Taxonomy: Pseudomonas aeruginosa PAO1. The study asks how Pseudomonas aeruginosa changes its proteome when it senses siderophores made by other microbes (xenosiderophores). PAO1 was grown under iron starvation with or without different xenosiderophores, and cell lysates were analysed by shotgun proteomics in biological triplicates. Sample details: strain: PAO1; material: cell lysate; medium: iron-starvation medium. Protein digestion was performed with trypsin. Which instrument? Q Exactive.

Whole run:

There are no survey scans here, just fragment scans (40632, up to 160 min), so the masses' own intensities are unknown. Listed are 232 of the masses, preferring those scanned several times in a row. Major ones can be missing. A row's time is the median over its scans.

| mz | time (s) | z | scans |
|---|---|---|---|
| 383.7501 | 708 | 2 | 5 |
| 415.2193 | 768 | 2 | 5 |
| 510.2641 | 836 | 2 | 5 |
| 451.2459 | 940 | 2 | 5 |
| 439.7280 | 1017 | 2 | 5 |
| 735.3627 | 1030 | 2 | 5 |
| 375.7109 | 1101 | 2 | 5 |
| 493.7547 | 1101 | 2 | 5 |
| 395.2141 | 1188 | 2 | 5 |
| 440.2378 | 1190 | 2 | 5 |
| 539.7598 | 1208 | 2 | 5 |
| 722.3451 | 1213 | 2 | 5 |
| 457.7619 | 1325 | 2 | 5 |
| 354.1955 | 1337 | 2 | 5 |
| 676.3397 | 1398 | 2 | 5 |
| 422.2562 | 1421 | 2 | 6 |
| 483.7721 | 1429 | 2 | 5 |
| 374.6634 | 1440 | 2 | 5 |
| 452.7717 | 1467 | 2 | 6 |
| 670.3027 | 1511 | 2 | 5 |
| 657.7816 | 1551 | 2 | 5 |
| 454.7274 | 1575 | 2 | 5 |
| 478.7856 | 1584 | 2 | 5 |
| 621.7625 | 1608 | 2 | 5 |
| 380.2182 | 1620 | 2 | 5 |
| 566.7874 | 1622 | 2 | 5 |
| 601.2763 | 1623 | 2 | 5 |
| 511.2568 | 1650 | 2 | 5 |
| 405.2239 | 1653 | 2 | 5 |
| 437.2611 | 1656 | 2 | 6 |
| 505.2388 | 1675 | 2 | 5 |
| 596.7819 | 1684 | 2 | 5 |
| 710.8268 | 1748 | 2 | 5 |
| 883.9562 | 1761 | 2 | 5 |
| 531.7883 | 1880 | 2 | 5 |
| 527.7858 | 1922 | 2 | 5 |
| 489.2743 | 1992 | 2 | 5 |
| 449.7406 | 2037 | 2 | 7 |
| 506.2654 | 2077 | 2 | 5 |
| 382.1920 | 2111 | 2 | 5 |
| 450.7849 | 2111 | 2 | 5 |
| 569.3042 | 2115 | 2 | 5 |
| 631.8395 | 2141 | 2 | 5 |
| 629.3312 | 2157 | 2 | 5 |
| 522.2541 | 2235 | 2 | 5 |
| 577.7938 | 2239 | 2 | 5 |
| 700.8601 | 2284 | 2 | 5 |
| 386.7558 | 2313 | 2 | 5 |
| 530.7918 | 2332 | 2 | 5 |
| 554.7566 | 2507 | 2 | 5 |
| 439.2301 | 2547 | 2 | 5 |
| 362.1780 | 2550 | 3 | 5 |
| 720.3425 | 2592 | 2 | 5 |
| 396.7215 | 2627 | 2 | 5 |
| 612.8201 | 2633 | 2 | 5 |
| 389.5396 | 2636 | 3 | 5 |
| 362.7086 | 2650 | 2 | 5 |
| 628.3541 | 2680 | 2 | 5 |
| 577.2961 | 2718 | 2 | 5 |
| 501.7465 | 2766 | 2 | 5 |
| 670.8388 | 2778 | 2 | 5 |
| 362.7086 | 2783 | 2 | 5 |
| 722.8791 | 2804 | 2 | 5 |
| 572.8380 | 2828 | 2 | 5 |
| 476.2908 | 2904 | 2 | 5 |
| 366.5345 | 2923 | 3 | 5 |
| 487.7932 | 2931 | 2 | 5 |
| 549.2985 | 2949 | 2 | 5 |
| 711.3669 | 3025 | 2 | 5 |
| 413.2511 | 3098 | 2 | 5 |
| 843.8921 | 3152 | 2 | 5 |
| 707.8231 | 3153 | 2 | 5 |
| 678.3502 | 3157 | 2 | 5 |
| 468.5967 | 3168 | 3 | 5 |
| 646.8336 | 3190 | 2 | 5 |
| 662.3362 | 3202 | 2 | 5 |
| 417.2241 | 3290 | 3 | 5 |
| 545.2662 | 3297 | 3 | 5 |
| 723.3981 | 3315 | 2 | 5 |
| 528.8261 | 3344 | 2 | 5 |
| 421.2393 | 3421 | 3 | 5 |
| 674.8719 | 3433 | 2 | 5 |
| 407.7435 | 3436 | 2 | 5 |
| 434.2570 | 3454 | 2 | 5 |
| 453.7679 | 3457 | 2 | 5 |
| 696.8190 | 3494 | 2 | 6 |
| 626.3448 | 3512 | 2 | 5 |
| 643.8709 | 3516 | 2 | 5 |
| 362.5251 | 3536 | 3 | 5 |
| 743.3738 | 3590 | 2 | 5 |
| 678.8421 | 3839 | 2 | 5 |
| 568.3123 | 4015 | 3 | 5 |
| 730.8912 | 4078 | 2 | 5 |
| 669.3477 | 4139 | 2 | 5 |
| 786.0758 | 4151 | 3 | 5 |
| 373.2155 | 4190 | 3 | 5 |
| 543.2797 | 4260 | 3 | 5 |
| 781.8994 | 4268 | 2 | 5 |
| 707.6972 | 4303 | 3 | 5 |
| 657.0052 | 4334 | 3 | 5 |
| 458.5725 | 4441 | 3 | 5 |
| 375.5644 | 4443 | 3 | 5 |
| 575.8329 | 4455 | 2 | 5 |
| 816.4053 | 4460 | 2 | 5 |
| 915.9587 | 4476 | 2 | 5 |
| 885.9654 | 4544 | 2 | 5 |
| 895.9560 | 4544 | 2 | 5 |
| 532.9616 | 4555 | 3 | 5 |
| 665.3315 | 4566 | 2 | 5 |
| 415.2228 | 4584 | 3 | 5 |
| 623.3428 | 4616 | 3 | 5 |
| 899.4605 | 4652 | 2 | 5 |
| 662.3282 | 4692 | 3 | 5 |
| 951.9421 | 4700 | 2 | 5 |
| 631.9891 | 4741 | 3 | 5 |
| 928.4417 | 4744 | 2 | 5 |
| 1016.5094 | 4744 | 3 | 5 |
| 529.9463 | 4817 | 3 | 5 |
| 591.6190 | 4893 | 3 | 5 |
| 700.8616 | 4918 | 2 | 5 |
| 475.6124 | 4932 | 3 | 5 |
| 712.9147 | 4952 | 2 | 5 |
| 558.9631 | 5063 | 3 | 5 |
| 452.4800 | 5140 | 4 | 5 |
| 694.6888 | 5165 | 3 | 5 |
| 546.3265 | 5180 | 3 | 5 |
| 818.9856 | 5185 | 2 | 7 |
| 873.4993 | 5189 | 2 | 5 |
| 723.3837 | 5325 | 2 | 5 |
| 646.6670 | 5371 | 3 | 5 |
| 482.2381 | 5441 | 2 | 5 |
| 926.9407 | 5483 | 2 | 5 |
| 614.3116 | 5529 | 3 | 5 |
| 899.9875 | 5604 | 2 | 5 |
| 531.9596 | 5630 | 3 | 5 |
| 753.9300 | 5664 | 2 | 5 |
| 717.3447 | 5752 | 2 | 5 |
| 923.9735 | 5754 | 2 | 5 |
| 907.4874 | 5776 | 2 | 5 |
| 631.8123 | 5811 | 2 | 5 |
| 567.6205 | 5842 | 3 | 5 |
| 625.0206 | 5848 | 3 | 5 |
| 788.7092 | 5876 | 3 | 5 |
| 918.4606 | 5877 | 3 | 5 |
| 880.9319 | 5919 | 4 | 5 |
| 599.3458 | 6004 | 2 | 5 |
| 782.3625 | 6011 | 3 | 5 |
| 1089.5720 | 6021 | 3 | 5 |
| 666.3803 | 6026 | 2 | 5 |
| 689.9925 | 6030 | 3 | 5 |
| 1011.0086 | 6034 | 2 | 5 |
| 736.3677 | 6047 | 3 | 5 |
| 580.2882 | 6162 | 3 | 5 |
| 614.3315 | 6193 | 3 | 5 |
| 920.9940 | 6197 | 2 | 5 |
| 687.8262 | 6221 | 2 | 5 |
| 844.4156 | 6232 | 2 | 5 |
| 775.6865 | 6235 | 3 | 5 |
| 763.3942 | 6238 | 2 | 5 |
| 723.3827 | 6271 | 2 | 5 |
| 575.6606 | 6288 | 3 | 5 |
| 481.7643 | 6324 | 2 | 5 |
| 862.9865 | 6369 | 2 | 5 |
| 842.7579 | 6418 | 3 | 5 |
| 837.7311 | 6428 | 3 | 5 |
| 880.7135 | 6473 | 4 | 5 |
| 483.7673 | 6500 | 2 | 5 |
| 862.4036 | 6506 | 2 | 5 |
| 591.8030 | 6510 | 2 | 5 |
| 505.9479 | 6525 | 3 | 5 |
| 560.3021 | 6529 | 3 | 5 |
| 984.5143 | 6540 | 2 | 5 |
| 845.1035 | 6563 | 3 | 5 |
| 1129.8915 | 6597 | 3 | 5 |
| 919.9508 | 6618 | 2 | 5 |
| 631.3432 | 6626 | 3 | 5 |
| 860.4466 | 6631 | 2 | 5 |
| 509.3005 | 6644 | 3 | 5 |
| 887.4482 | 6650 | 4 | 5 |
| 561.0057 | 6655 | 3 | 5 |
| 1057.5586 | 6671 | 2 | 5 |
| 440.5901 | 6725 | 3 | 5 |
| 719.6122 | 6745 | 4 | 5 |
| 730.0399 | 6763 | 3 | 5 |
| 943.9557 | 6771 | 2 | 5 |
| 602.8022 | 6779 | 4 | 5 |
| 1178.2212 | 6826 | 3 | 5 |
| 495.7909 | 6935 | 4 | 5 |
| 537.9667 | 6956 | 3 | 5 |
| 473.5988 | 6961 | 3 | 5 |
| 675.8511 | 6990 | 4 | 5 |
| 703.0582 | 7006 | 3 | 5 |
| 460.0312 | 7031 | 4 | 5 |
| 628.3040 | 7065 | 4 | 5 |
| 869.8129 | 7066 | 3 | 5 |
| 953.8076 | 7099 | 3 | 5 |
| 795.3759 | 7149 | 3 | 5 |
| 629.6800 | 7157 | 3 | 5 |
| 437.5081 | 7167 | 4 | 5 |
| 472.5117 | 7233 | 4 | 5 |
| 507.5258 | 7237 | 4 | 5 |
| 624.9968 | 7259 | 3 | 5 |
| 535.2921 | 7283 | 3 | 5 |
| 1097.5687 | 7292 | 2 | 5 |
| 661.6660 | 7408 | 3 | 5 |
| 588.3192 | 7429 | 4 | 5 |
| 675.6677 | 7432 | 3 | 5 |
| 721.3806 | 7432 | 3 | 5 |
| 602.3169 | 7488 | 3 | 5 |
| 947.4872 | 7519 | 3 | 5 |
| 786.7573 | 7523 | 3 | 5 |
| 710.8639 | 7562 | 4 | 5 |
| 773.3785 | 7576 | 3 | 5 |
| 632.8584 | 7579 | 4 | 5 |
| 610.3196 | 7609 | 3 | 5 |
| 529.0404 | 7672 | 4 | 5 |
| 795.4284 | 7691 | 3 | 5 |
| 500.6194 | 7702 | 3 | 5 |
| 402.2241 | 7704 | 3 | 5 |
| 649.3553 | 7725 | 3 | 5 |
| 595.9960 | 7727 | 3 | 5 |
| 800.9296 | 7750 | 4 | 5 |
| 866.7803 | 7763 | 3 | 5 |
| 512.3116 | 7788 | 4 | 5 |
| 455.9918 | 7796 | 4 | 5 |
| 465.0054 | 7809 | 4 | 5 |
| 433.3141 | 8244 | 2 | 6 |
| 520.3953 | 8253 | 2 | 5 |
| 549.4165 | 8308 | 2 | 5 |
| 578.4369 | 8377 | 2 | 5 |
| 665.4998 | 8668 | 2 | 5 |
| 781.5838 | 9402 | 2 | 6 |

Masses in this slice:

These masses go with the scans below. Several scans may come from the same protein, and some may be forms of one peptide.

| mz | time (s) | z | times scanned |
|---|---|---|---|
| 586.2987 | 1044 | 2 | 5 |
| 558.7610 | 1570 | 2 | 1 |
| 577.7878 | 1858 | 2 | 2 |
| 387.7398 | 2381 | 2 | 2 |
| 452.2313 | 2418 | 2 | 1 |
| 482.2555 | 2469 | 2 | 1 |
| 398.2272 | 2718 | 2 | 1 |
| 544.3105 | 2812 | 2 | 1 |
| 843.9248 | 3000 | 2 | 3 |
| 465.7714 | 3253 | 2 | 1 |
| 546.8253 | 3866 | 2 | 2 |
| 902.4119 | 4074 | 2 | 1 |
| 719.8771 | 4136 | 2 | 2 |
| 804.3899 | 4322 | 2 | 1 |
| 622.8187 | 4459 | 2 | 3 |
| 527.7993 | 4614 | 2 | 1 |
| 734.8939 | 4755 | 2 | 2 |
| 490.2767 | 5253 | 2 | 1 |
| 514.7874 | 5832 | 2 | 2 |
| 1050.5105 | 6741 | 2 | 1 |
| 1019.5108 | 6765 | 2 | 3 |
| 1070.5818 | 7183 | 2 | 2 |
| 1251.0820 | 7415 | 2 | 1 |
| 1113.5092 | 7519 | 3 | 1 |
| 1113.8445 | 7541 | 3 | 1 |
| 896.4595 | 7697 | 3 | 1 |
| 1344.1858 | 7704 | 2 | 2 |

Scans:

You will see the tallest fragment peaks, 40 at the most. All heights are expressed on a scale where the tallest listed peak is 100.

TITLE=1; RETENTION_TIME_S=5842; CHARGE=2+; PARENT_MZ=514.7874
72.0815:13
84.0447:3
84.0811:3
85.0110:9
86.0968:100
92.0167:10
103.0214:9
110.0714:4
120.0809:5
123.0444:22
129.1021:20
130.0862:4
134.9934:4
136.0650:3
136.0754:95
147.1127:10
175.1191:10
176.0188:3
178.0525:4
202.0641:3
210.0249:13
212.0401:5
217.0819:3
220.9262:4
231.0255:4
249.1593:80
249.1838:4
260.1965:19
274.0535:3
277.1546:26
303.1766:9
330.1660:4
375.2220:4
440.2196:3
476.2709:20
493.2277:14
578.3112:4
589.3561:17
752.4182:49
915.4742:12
Identified fragments:
147.1127  y(1)+
260.1965  y(2)+
375.2220  y(3)+
476.2709  y(4)+
589.3561  y(5)+
752.4182  y(6)+
915.4742  y(7)+
277.1546  b(2)+
440.2196  b(3)+
129.1021  y(1)-H2O+
130.0862  y(1)-NH3+
249.1593  a(2)+
217.0819  internal TD
330.1660  internal LTD
493.2277  internal YLTD
84.0811  Imm-K-NH3
86.0968  Imm-L/I
136.0754  Imm-Y
Leading candidate: LYYLTDLK
Estimated probability: 99%
Protein: Motility hub protein FimV (fimV, Q9HZA6)

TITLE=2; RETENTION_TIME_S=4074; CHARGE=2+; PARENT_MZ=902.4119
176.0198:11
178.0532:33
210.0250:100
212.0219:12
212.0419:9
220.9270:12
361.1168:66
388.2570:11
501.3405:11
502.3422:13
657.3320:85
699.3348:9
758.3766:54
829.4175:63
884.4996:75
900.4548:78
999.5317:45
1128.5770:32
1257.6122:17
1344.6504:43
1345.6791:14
Identified fragments:
657.3320  y(6)+
758.3766  y(7)+
829.4175  y(8)+
900.4548  y(9)+
999.5317  y(10)+
1128.5770  y(11)+
1257.6122  y(12)+
1344.6504  y(13)+
361.1168  b(3)+
Leading candidate: MNDVSEEVAATPGQEAR
Estimated probability: 99%
Protein: DUF4870 domain-containing protein (PA5333, Q9HTM4)

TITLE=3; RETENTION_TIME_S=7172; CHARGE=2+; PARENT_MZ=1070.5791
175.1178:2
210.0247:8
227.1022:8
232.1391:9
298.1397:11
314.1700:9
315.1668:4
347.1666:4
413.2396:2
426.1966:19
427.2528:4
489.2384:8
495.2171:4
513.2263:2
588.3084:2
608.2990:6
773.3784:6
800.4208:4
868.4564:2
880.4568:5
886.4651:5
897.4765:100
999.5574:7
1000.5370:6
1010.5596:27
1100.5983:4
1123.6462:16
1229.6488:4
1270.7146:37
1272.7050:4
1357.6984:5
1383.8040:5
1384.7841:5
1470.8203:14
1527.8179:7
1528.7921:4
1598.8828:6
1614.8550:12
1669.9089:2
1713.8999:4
Identified fragments:
175.1178  y(1)+
800.4208  y(7)+
897.4765  y(8)+
1010.5596  y(9)+
1123.6462  y(10)+
1270.7146  y(11)+
1383.8040  y(12)+
1470.8203  y(13)+
1598.8828  y(14)+
1669.9089  y(15)+
880.4568  y(8)-NH3+
227.1022  internal PE
298.1397  internal PEA
314.1700  internal EAL
426.1966  internal PEAQ
513.2263  internal PEAQS
Leading candidate: LMPEAQSIFILPPSQEALR
Estimated probability: 99%
Protein: Guanylate kinase (gmk, Q9HTM2)

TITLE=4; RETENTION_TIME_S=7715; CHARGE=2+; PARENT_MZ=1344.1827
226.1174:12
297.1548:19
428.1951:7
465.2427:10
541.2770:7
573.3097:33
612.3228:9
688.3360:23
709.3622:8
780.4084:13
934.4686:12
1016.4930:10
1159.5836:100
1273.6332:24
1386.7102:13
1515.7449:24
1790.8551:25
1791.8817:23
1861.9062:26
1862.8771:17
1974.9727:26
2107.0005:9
Identified fragments:
573.3097  y(5)+
688.3360  y(6)+
934.4686  y(8)+
1159.5836  y(11)+
1273.6332  y(12)+
1386.7102  y(13)+
1515.7449  y(14)+
1790.8551  y(16)+
1861.9062  y(17)+
1974.9727  y(18)+
226.1174  internal PQ
297.1548  internal PQA
428.1951  internal PQAM
541.2770  internal PQAML
Leading candidate: VSVPQAMLAFQELNPGAFVDGNINR
Estimated probability: 90%
Protein: Motility hub protein FimV (fimV, Q9HZA6)

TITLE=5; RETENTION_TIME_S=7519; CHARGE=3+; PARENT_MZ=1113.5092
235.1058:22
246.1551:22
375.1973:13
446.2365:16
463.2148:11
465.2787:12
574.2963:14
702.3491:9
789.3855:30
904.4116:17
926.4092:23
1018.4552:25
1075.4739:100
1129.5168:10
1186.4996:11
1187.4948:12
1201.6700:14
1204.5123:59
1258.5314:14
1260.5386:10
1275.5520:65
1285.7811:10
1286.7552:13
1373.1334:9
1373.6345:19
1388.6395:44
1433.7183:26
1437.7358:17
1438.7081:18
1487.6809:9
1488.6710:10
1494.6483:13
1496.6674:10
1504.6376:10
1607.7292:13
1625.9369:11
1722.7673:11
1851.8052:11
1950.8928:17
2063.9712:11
Identified fragments:
246.1551  y(2)+
375.1973  y(3)+
446.2365  y(4)+
574.2963  y(5)+
702.3491  y(6)+
789.3855  y(7)+
904.4116  y(8)+
1018.4552  y(9)+
1075.4739  y(10)+
1204.5123  y(11)+
1275.5520  y(12)+
1388.6395  y(13)+
1487.6809  y(14)+
1373.1334  y(26)++
235.1058  b(2)+
463.2148  b(4)+
1494.6483  b(14)+
1607.7292  b(15)+
1722.7673  b(16)+
1851.8052  b(17)+
926.4092  b(17)++
1950.8928  b(18)+
2063.9712  b(19)+
1186.4996  y(11)-H2O+
1187.4948  y(11)-NH3+
1258.5314  y(12)-NH3+
1373.6345  y(26)++ isotope
Leading candidate: AYIDMGDSEGARDILDEVLAEGNDSQQAEAR
Estimated probability: 99%
Protein: Motility hub protein FimV (fimV, Q9HZA6)

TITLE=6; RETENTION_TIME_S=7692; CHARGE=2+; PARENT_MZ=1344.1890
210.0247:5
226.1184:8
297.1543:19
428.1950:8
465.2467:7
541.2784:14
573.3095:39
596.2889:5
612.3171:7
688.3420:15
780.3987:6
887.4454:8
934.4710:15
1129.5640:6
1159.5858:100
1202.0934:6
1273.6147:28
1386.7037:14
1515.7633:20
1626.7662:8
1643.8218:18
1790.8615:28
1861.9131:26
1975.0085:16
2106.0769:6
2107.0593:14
The same precursor as scan 4 and at about the same time. The peaks in common include that scan's y(8)+, y(11)+, y(12)+, y(13)+, y(14)+, y(16)+, y(17)+ and y(18)+.
Identified fragments:
573.3095  y(5)+
688.3420  y(6)+
934.4710  y(8)+
1159.5858  y(11)+
1273.6147  y(12)+
1386.7037  y(13)+
1515.7633  y(14)+
1643.8218  y(15)+
1790.8615  y(16)+
1861.9131  y(17)+
1975.0085  y(18)+
2106.0769  y(19)+
1626.7662  y(15)-NH3+
887.4454  y(16)-NH3++
226.1184  internal PQ
297.1543  internal PQA
428.1950  internal PQAM
541.2784  internal PQAML
612.3171  internal PQAMLA
Leading candidate: VSVPQAMLAFQELNPGAFVDGNINR
Estimated probability: 99%
Protein: Motility hub protein FimV (fimV, Q9HZA6)

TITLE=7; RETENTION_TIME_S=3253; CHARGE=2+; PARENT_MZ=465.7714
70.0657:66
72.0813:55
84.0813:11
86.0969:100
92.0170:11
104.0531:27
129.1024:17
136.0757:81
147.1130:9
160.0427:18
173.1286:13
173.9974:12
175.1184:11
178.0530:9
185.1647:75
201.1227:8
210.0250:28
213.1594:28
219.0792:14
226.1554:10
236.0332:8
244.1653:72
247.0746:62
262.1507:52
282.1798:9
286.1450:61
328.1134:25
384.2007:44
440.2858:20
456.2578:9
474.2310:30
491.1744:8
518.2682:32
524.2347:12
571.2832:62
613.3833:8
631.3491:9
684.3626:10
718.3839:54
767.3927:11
Identified fragments:
175.1184  y(1)+
518.2682  y(5)+
631.3491  y(6)+
718.3839  y(7)+
213.1594  b(2)+
282.1798  b(3)-H2O+
185.1647  a(2)+
72.0813  Imm-V
86.0969  Imm-L/I
Leading candidate: VLSISQAGR
Estimated probability: 99%
Protein: Type II secretion system protein H (fimU, G3XCZ0)

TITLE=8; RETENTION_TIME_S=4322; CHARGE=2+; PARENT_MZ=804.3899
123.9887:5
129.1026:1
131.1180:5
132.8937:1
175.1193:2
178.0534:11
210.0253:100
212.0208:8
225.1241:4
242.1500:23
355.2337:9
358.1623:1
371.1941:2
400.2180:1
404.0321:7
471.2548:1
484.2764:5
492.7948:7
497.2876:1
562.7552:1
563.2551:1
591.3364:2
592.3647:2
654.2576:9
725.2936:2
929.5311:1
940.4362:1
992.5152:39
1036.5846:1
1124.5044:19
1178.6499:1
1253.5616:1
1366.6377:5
Identified fragments:
654.2576  y(5)+
725.2936  y(6)+
1124.5044  y(10)+
562.7552  y(10)++
1253.5616  y(11)+
1366.6377  y(12)+
242.1500  b(2)+
355.2337  b(3)+
484.2764  b(4)+
225.1241  b(2)-NH3+
371.1941  internal QLE
400.2180  internal PSSK
471.2548  internal PSSKA
563.2551  y(10)++ isotope
Leading candidate: IQLEPSSKAPQSC[Carbamidomethyl]Y
Estimated probability: 90%
Protein: Type II secretion system protein H (fimU, G3XCZ0)

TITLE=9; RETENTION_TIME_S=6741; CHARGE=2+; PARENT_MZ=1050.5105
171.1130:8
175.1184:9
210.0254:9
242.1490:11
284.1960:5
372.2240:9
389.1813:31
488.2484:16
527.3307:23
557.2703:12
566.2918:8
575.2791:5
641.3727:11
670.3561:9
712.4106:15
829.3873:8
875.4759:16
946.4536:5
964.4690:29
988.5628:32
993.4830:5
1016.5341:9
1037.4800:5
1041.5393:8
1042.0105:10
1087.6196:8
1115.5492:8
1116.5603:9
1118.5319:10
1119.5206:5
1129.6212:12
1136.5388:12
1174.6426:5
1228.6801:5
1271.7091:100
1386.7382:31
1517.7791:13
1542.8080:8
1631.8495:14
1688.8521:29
Identified fragments: none
Leading candidate: no reliable match

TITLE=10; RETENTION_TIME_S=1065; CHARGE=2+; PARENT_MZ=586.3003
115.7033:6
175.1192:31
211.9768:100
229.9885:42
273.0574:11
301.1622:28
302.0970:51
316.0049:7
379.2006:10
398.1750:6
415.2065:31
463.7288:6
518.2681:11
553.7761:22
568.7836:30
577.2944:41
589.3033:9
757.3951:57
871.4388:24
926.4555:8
Identified fragments:
175.1192  y(1)+
518.2681  y(6)+
589.3033  y(7)+
757.3951  y(9)+
379.2006  y(9)++
871.4388  y(10)+
301.1622  b(3)+
415.2065  b(4)+
926.4555  b(11)+
463.7288  b(11)++
398.1750  b(4)-NH3+
577.2944  precursor-H2O++
Leading candidate: GSRNPAAGSAGAR
Estimated probability: 99%
Protein: Motility hub protein FimV (fimV, Q9HZA6)

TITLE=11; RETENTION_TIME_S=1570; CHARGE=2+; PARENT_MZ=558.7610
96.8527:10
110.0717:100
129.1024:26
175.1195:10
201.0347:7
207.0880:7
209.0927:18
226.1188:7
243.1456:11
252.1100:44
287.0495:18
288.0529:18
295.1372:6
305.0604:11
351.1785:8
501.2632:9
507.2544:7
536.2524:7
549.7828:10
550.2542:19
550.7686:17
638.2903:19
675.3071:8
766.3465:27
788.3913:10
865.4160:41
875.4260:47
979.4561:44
Identified fragments:
175.1195  y(1)+
638.2903  y(5)+
766.3465  y(6)+
865.4160  y(7)+
979.4561  y(8)+
252.1100  b(2)+
351.1785  b(3)+
536.2524  b(5)+
550.2542  precursor-NH3++
110.0717  Imm-H
Leading candidate: HNVQGEYNR
Estimated probability: 99%
Protein: Peptide chain release factor RF-3 (PA4390, Q9HW14)

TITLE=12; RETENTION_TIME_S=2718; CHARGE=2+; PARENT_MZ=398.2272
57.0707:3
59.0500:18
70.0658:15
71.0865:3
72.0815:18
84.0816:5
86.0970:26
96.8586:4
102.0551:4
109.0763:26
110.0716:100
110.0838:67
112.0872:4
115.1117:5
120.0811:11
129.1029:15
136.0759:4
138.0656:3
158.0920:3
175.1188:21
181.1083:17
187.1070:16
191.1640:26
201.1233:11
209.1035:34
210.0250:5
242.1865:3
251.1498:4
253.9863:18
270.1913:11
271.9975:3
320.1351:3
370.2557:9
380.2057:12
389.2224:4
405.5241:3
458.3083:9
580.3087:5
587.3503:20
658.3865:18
Identified fragments:
175.1188  y(1)+
458.3083  y(4)+
587.3503  y(5)+
658.3865  y(6)+
209.1035  b(2)+
158.0920  y(1)-NH3+
320.1351  b(3)-H2O+
181.1083  a(2)+
389.2224  precursor-H2O++
86.0970  Imm-L/I
102.0551  Imm-E
110.0716  Imm-H
112.0872  Imm-R-NH3
Leading candidate: HAELLGR
Estimated probability: 95%
Protein: Guanylate kinase (gmk, Q9HTM2)

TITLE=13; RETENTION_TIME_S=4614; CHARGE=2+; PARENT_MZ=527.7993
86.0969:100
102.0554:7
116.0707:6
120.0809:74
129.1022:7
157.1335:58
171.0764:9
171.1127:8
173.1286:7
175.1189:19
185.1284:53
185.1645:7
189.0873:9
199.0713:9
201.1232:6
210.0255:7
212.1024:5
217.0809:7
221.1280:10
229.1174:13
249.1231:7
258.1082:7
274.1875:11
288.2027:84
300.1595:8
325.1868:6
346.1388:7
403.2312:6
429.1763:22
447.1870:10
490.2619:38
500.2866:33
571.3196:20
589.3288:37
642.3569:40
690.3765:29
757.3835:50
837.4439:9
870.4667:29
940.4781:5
Identified fragments:
175.1189  y(1)+
274.1875  y(2)+
403.2312  y(3)+
500.2866  y(4)+
571.3196  y(5)+
642.3569  y(6)+
757.3835  y(7)+
870.4667  y(8)+
185.1284  b(2)+
157.1335  a(2)+
201.1232  internal LD-CO
229.1174  internal LD
258.1082  internal DAA
86.0969  Imm-L/I
102.0554  Imm-E
Leading candidate: ALLDAAPEVR
Estimated probability: 99%
Protein: Guanylate kinase (gmk, Q9HTM2)

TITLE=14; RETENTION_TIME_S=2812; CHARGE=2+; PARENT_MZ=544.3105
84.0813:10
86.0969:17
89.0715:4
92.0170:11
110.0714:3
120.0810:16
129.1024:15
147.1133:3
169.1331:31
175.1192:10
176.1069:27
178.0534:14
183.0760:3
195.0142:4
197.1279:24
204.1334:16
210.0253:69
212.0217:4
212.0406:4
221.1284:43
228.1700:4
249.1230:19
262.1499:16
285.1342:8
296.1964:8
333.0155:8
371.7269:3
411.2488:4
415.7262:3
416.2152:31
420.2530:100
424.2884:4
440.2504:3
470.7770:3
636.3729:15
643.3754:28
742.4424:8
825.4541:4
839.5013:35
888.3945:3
Identified fragments:
147.1133  y(1)+
204.1334  y(2)+
416.2152  y(4)+
643.3754  y(6)+
742.4424  y(7)+
371.7269  y(7)++
839.5013  y(8)+
420.2530  y(8)++
470.7770  y(9)++
249.1230  b(2)+
129.1024  y(1)-H2O+
221.1284  a(2)+
169.1331  internal PV-CO
197.1279  internal PV
228.1700  internal VK
296.1964  internal PVV
440.2504  internal VKPN[Deamidated]
636.3729  internal PVVKPN[Deamidated]
84.0813  Imm-K-NH3
120.0810  Imm-F
Leading candidate: FTPVVKPN[Deamidated]GK
Estimated probability: 95%
Protein: Motility hub protein FimV (fimV, Q9HZA6)

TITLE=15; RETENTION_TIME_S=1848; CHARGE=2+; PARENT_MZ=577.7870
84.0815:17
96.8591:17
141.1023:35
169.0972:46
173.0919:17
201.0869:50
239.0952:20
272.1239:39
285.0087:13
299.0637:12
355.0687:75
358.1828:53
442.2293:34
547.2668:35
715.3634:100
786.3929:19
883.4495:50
Identified fragments:
547.2668  y(5)+
715.3634  y(7)+
358.1828  y(7)++
786.3929  y(8)+
883.4495  y(9)+
442.2293  y(9)++
201.0869  b(2)+
272.1239  b(3)+
173.0919  a(2)+
141.1023  internal AP-CO
169.0972  internal AP
84.0815  Imm-K-NH3
Leading candidate: AEAPAPAPSESK
Estimated probability: 90%

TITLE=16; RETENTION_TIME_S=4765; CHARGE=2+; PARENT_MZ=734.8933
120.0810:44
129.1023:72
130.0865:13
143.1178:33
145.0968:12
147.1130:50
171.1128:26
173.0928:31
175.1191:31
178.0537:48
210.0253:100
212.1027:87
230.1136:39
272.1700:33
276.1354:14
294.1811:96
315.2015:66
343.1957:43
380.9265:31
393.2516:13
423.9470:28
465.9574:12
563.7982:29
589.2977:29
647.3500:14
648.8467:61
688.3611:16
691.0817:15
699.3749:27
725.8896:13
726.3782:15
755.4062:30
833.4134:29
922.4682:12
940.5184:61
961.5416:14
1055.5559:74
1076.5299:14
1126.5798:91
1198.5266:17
Identified fragments:
147.1130  y(1)+
294.1811  y(2)+
393.2516  y(3)+
755.4062  y(6)+
940.5184  y(8)+
1055.5559  y(9)+
1126.5798  y(10)+
563.7982  y(10)++
648.8467  y(12)++
699.3749  y(13)++
173.0928  b(2)+
230.1136  b(3)+
343.1957  b(4)+
1076.5299  b(11)+
129.1023  y(1)-H2O+
130.0865  y(1)-NH3+
212.1027  b(3)-H2O+
145.0968  a(2)+
315.2015  a(4)+
725.8896  precursor-H2O++
726.3782  precursor-NH3++
143.1178  internal GL-CO
171.1128  internal GL
276.1354  internal QF
120.0810  Imm-F
Leading candidate: ATGLADGKSQFVFK
Estimated probability: 99%
Protein: Large ribosomal subunit protein uL23 (rplW, Q9HWD7)

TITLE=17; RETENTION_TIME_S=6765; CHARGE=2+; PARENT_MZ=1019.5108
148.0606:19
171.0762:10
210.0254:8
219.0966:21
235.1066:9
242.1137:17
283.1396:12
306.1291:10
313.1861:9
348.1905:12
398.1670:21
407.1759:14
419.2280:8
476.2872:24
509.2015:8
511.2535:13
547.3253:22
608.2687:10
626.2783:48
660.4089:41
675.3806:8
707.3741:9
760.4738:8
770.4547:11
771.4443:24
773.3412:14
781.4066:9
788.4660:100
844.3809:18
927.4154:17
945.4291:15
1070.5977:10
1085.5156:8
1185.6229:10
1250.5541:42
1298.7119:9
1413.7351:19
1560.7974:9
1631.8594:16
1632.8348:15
Identified fragments:
148.0606  y(1)+
219.0966  y(2)+
306.1291  y(3)+
407.1759  y(4)+
1250.5541  y(12)+
476.2872  b(4)+
547.3253  b(5)+
660.4089  b(6)+
788.4660  b(7)+
1070.5977  b(10)+
1185.6229  b(11)+
1298.7119  b(12)+
1413.7351  b(13)+
707.3741  b(13)++
1560.7974  b(14)+
1631.8594  b(15)+
770.4547  b(7)-H2O+
771.4443  b(7)-NH3+
760.4738  a(7)+
235.1066  internal AY
283.1396  internal QPG
313.1861  internal ALQ
348.1905  internal AYI
398.1670  internal PGQD
419.2280  internal AYIA
511.2535  internal PGQDL
626.2783  internal PGQDLD
Leading candidate: KAYIALQPGQDLDFATSAE
Estimated probability: 99%
Protein: Large ribosomal subunit protein uL23 (rplW, Q9HWD7)

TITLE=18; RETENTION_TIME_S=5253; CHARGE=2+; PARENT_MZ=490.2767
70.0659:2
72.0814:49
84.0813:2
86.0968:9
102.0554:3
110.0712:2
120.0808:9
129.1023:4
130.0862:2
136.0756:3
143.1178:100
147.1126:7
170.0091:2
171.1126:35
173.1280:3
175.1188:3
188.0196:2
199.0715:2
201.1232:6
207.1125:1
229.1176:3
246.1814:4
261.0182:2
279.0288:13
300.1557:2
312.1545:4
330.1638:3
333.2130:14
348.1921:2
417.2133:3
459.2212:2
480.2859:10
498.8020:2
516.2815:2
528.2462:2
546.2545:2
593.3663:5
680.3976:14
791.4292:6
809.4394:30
Identified fragments:
147.1126  y(1)+
246.1814  y(2)+
333.2130  y(3)+
480.2859  y(4)+
593.3663  y(5)+
680.3976  y(6)+
809.4394  y(7)+
171.1126  b(2)+
300.1557  b(3)+
129.1023  y(1)-H2O+
130.0862  y(1)-NH3+
791.4292  y(7)-H2O+
143.1178  a(2)+
173.1280  internal SL-CO
201.1232  internal SL
229.1176  internal VE
312.1545  internal ESL-H2O
330.1638  internal ESL
348.1921  internal SLF
72.0814  Imm-V
84.0813  Imm-K-NH3
86.0968  Imm-L/I
102.0554  Imm-E
120.0808  Imm-F
Leading candidate: AVESLFSVK
Estimated probability: 99%
Protein: Large ribosomal subunit protein uL23 (rplW, Q9HWD7)

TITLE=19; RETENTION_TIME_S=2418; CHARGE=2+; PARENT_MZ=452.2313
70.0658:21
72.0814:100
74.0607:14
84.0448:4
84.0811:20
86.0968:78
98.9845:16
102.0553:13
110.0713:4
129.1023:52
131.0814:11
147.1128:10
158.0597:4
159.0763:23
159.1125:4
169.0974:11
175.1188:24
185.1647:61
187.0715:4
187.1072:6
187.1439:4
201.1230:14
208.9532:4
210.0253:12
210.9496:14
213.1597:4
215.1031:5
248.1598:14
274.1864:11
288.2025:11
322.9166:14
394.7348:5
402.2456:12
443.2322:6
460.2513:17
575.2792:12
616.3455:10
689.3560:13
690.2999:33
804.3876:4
Identified fragments:
175.1188  y(1)+
288.2025  y(2)+
402.2456  y(3)+
689.3560  y(6)+
804.3876  y(7)+
215.1031  b(2)+
187.1072  a(2)+
72.0814  Imm-V
74.0607  Imm-T
86.0968  Imm-L/I
Leading candidate: VDATDNLR
Estimated probability: 99%
Protein: Motility hub protein FimV (fimV, Q9HZA6)

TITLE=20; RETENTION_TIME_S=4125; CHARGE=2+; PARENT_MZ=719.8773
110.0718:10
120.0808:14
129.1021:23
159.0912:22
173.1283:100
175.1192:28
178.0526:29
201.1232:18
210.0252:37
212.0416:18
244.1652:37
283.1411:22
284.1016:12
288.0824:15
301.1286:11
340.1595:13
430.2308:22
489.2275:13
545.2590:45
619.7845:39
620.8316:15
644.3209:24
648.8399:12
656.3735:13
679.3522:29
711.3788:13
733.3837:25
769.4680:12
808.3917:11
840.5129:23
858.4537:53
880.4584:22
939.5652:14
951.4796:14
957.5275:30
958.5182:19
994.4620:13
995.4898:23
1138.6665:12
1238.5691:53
Identified fragments:
244.1652  y(2)+
430.2308  y(4)+
545.2590  y(5)+
644.3209  y(6)+
858.4537  y(8)+
957.5275  y(9)+
648.8399  y(13)++
129.1021  y(1)-H2O+
711.3788  precursor-NH3++
283.1411  internal PGQ
340.1595  internal GPGQ
Leading candidate: AAGPGQVTLVN[Deamidated]GEPK
Estimated probability: 99%
Protein: Peptide chain release factor RF-3 (PA4390, Q9HW14)

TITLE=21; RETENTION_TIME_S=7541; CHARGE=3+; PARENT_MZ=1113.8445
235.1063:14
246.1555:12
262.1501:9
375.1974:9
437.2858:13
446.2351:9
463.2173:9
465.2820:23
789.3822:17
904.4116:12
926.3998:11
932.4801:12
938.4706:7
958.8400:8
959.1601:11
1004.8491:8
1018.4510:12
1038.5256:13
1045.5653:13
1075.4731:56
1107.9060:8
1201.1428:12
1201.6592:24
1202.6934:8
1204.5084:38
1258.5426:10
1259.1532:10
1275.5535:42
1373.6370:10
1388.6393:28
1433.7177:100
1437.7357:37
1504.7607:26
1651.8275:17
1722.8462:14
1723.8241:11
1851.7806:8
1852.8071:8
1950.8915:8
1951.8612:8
Identified fragments:
246.1555  y(2)+
375.1974  y(3)+
446.2351  y(4)+
789.3822  y(7)+
904.4116  y(8)+
1018.4510  y(9)+
1075.4731  y(10)+
1204.5084  y(11)+
1275.5535  y(12)+
1388.6393  y(13)+
235.1063  b(2)+
463.2173  b(4)+
926.3998  b(17)++
Leading candidate: AYIDMGDSEGARDILDEVLAEGNDSQQAEAR with an M+1 precursor
Estimated probability: 90%
Protein: Motility hub protein FimV (fimV, Q9HZA6)

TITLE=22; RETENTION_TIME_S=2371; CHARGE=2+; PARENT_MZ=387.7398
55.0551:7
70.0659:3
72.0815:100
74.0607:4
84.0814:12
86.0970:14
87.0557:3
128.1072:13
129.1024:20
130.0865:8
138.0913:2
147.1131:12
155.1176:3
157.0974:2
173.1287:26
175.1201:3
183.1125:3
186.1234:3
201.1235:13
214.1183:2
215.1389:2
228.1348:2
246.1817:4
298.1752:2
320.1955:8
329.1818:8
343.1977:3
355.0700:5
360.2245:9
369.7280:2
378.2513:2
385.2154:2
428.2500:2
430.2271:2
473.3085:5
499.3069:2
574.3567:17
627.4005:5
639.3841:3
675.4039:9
Identified fragments:
147.1131  y(1)+
246.1817  y(2)+
360.2245  y(3)+
473.3085  y(4)+
574.3567  y(5)+
675.4039  y(6)+
201.1235  b(2)+
129.1024  y(1)-H2O+
130.0865  y(1)-NH3+
343.1977  y(3)-NH3+
183.1125  b(2)-H2O+
173.1287  a(2)+
186.1234  internal NV-CO
214.1183  internal NV
215.1389  internal TL
228.1348  internal LN
329.1818  internal TLN
428.2500  internal TLNV
430.2271  internal TTLN
72.0815  Imm-V
74.0607  Imm-T
84.0814  Imm-K-NH3
86.0970  Imm-L/I
87.0557  Imm-N
Leading candidate: VTTLNVK
Estimated probability: 99%
Protein: Large ribosomal subunit protein uL23 (rplW, Q9HWD7)

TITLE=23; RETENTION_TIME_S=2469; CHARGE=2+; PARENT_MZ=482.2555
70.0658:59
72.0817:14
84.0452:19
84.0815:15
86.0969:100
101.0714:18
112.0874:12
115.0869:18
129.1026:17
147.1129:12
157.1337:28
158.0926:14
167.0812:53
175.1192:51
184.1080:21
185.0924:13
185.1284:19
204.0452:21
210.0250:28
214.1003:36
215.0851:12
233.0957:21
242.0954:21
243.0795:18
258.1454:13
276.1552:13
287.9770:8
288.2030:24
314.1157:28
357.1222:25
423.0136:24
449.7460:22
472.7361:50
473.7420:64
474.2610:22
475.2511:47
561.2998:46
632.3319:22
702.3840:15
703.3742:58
Identified fragments:
175.1192  y(1)+
158.0926  y(1)-NH3+
473.7420  precursor-NH3++
84.0452  Imm-Q-NH3
84.0815  Imm-K-NH3
101.0714  Imm-Q
112.0874  Imm-R-NH3
Leading candidate: KAAAQM[Oxidation]ATR
Estimated probability: 25%
Next best: LM[Oxidation]DLEGIR with an M+1 precursor (prob. 10%)
Protein: Rieske (2Fe-2S) protein (tsaM1_1, A0A0C7CY59), if the peptide is right

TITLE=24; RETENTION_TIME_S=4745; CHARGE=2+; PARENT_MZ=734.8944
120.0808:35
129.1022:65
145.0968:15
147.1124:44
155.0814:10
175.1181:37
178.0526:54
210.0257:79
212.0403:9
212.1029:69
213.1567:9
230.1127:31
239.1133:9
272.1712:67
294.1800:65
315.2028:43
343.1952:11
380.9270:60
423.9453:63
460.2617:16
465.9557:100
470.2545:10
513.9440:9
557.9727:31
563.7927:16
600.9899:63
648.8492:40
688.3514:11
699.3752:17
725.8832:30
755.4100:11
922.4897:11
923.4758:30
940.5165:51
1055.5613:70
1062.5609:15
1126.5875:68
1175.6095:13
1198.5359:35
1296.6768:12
The same precursor as scan 16 and at about the same time. Shared peaks include scan 16's y(2)+, y(6)+, y(8)+, y(9)+, y(10)+, y(10)++, y(12)++ and y(13)++.
Identified fragments:
147.1124  y(1)+
294.1800  y(2)+
755.4100  y(6)+
940.5165  y(8)+
1055.5613  y(9)+
1126.5875  y(10)+
563.7927  y(10)++
1296.6768  y(12)+
648.8492  y(12)++
699.3752  y(13)++
230.1127  b(3)+
343.1952  b(4)+
1175.6095  b(12)+
129.1022  y(1)-H2O+
155.0814  b(2)-H2O+
212.1029  b(3)-H2O+
145.0968  a(2)+
315.2028  a(4)+
725.8832  precursor-H2O++
120.0808  Imm-F
Leading candidate: ATGLADGKSQFVFK
Estimated probability: 99%
Protein: Large ribosomal subunit protein uL23 (rplW, Q9HWD7)

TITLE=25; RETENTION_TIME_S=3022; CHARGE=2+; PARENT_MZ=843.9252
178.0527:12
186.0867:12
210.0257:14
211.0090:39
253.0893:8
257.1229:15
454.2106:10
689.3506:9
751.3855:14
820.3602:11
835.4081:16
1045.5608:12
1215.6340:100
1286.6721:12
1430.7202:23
Identified fragments:
689.3506  y(6)+
1215.6340  y(11)+
1286.6721  y(12)+
1430.7202  y(14)+
751.3855  y(15)++
186.0867  b(2)+
257.1229  b(3)+
454.2106  b(6)-H2O+
835.4081  precursor-NH3++
Leading candidate: NAAGSAPSKVDATDNLR
Estimated probability: 90%
Protein: Motility hub protein FimV (fimV, Q9HZA6)

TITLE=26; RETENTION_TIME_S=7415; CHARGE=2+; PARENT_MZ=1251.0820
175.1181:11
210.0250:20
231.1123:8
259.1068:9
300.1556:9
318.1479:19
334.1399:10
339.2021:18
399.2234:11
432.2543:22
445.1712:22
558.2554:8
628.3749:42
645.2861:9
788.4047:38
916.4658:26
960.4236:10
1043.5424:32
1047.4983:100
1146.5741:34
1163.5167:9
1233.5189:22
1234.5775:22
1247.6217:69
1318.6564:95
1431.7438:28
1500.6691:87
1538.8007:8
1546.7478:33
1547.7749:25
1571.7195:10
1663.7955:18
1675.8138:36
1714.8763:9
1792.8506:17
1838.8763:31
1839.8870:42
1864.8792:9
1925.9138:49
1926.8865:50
Identified fragments:
175.1181  y(1)+
432.2543  y(4)+
628.3749  y(6)+
788.4047  y(7)+
916.4658  y(8)+
1047.4983  y(9)+
1146.5741  y(10)+
1247.6217  y(11)+
1318.6564  y(12)+
1431.7438  y(13)+
1546.7478  y(14)+
1675.8138  y(15)+
1838.8763  y(16)+
1925.9138  y(17)+
259.1068  b(2)-H2O+
445.1712  b(4)-H2O+
558.2554  b(5)-H2O+
645.2861  b(6)-H2O+
334.1399  internal FEG
1839.8870  y(16)+ isotope
Leading candidate: EFEGLSYEDIATVMQC[Carbamidomethyl]PVGTVR
Estimated probability: 90%
Protein: RNA polymerase sigma-H factor (algU, Q06198)
Probably co-isolated: EGLPIQAESQTLASTTFQNYFR, charge 2, m/z 1251.12; its peaks: b(3)+ 300.1556, y(10)+ 1234.5775, y(14)+ 1663.7955, y(15)+ 1792.8506

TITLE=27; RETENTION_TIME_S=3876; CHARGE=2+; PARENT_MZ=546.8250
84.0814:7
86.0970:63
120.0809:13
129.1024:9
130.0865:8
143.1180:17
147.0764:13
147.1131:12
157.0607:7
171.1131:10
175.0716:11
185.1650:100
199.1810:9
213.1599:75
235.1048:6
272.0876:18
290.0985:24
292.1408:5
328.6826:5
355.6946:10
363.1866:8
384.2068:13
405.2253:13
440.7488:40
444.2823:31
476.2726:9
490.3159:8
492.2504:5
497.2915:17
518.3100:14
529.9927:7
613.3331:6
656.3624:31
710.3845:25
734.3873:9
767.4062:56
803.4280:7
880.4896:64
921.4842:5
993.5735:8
Identified fragments:
147.1131  y(1)+
363.1866  y(3)+
476.2726  y(4)+
613.3331  y(5)+
710.3845  y(6)+
355.6946  y(6)++
767.4062  y(7)+
384.2068  y(7)++
880.4896  y(8)+
440.7488  y(8)++
993.5735  y(9)+
497.2915  y(9)++
213.1599  b(2)+
129.1024  y(1)-H2O+
130.0865  y(1)-NH3+
185.1650  a(2)+
143.1180  internal LG-CO
171.1131  internal LG
292.1408  internal GPH
405.2253  internal LGPH
84.0814  Imm-K-NH3
86.0970  Imm-L/I
Leading candidate: VLLGPHISEK
Estimated probability: 99%
Protein: Large ribosomal subunit protein uL23 (rplW, Q9HWD7)
Probably co-isolated: SSDFPDPTVK, charge 2, m/z 546.76; its peaks: b(2)+ 175.0716, b(3)+ 290.0985, y(4)+ 444.2823, y(6)+ 656.3624, y(7)+ 803.4280

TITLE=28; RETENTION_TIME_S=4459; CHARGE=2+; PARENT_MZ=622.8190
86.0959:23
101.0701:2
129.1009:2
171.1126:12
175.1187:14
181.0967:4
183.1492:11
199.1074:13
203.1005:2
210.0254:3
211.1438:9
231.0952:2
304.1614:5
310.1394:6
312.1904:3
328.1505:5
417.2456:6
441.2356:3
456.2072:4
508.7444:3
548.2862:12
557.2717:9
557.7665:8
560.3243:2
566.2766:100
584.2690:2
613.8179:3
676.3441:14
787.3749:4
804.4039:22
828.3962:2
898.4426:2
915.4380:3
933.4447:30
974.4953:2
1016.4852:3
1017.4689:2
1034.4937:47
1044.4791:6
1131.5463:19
Identified fragments:
175.1187  y(1)+
304.1614  y(2)+
417.2456  y(3)+
548.2862  y(4)+
676.3441  y(5)+
804.4039  y(6)+
933.4447  y(7)+
1034.4937  y(8)+
1131.5463  y(9)+
566.2766  y(9)++
211.1438  b(2)+
312.1904  b(3)+
441.2356  b(4)+
828.3962  b(7)+
787.3749  y(6)-NH3+
915.4380  y(7)-H2O+
1016.4852  y(8)-H2O+
1017.4689  y(8)-NH3+
508.7444  y(8)-H2O++
557.2717  y(9)-H2O++
557.7665  y(9)-NH3++
183.1492  a(2)+
613.8179  precursor-H2O++
171.1126  internal PT-CO
181.0967  internal PT-H2O
199.1074  internal PT
203.1005  internal TE-CO
231.0952  internal TE
310.1394  internal PTE-H2O
328.1505  internal PTE
456.2072  internal PTEQ
584.2690  internal PTEQQ
86.0959  Imm-L/I
101.0701  Imm-Q
Leading candidate: IPTEQQMLER
Estimated probability: 99%
Protein: Motility hub protein FimV (fimV, Q9HZA6)

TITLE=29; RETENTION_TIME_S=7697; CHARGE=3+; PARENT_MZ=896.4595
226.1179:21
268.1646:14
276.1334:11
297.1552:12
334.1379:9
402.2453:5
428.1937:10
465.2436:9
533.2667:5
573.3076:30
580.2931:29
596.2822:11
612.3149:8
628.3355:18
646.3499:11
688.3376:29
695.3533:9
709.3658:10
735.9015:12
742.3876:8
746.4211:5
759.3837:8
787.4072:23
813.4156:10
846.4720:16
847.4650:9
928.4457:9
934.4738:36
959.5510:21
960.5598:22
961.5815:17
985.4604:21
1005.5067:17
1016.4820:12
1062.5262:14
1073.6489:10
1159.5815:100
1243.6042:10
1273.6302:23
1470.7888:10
Same neutral mass as scan 4, at another charge and at about the same time. The peaks in common include that scan's y(5)+, y(6)+, y(8)+, y(11)+ and y(12)+.
Identified fragments:
402.2453  y(3)+
573.3076  y(5)+
688.3376  y(6)+
787.4072  y(7)+
934.4738  y(8)+
1005.5067  y(9)+
1062.5262  y(10)+
1159.5815  y(11)+
580.2931  y(11)++
1273.6302  y(12)+
813.4156  y(15)-H2O++
268.1646  b(3)-H2O+
695.3533  b(7)-H2O+
226.1179  internal PQ
276.1334  internal FQ
297.1552  internal PQA
428.1937  internal PQAM
612.3149  internal PQAMLA
Leading candidate: VSVPQAMLAFQELNPGAFVDGNINR
Estimated probability: 90%
Protein: Motility hub protein FimV (fimV, Q9HZA6)

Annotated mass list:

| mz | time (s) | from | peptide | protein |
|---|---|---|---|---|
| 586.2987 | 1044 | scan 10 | GSRNPAAGSAGAR | fimV |
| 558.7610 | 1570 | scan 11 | HNVQGEYNR | Peptide chain release factor RF-3 (Q9HW14) |
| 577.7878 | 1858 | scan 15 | AEAPAPAPSESK | - |
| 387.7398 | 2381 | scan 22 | VTTLNVK | rplW |
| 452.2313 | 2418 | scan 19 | VDATDNLR | fimV |
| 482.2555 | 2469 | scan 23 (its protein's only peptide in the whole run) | KAAAQM[Oxidation]ATR (only a guess) | Rieske (2Fe-2S) protein (A0A0C7CY59), if the peptide is right (rests on one peptide) |
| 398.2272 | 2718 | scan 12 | HAELLGR | gmk |
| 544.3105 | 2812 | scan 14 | FTPVVKPN[Deamidated]GK | fimV |
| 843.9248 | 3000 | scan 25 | NAAGSAPSKVDATDNLR | fimV |
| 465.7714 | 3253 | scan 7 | VLSISQAGR | fimU |
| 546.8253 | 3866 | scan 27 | VLLGPHISEK | rplW |
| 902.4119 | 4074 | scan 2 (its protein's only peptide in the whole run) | MNDVSEEVAATPGQEAR | DUF4870 domain-containing protein (Q9HTM4) (rests on one peptide) |
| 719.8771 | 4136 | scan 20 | AAGPGQVTLVN[Deamidated]GEPK | Peptide chain release factor RF-3 (Q9HW14) |
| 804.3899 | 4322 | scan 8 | IQLEPSSKAPQSC[Carbamidomethyl]Y | fimU |
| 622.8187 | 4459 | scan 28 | IPTEQQMLER | fimV |
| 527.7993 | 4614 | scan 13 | ALLDAAPEVR | gmk |
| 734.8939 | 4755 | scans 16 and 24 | ATGLADGKSQFVFK | rplW |
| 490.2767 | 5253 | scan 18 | AVESLFSVK | rplW |
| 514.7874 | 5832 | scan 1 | LYYLTDLK | fimV |
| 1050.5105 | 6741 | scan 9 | unknown | - |
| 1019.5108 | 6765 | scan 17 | KAYIALQPGQDLDFATSAE | rplW |
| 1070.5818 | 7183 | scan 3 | LMPEAQSIFILPPSQEALR | gmk |
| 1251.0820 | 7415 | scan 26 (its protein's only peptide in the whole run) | EFEGLSYEDIATVMQC[Carbamidomethyl]PVGTVR | algU (rests on one peptide) |
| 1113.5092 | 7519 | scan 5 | AYIDMGDSEGARDILDEVLAEGNDSQQAEAR | fimV |
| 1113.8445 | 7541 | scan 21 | AYIDMGDSEGARDILDEVLAEGNDSQQAEAR with an M+1 precursor | fimV |
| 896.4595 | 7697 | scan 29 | VSVPQAMLAFQELNPGAFVDGNINR | fimV |
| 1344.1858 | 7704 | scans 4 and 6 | VSVPQAMLAFQELNPGAFVDGNINR | fimV |

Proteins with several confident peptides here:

- Scans 1, 4, 5, 6, 10, 14, 19, 21, 25, 28 and 29: 8 peptides of Motility hub protein FimV (fimV, Q9HZA6). These scans cover residues 75-92, 196-220, 229-238, 256-268, 276-292 and 882-912 of its 919 residues.
- Scans 3, 12 and 13: 3 peptides of Guanylate kinase (gmk, Q9HTM2). These scans cover residues 22-31, 111-129 and 194-200 of its 203 residues.
- Scans 7 and 8: 2 peptides of Type II secretion system protein H (fimU, G3XCZ0). These scans cover residues 146-168 of its 168 residues.
- Scans 11 and 20: 2 peptides of Peptide chain release factor RF-3 (PA4390, Q9HW14). These scans cover residues 88-102 and 159-167 of its 335 residues.
- Scans 16, 17, 18, 22, 24 and 27: 5 peptides of Large ribosomal subunit protein uL23 (rplW, Q9HWD7). These scans cover residues 9-32, 45-53, 57-63 and 81-99 of its 99 residues.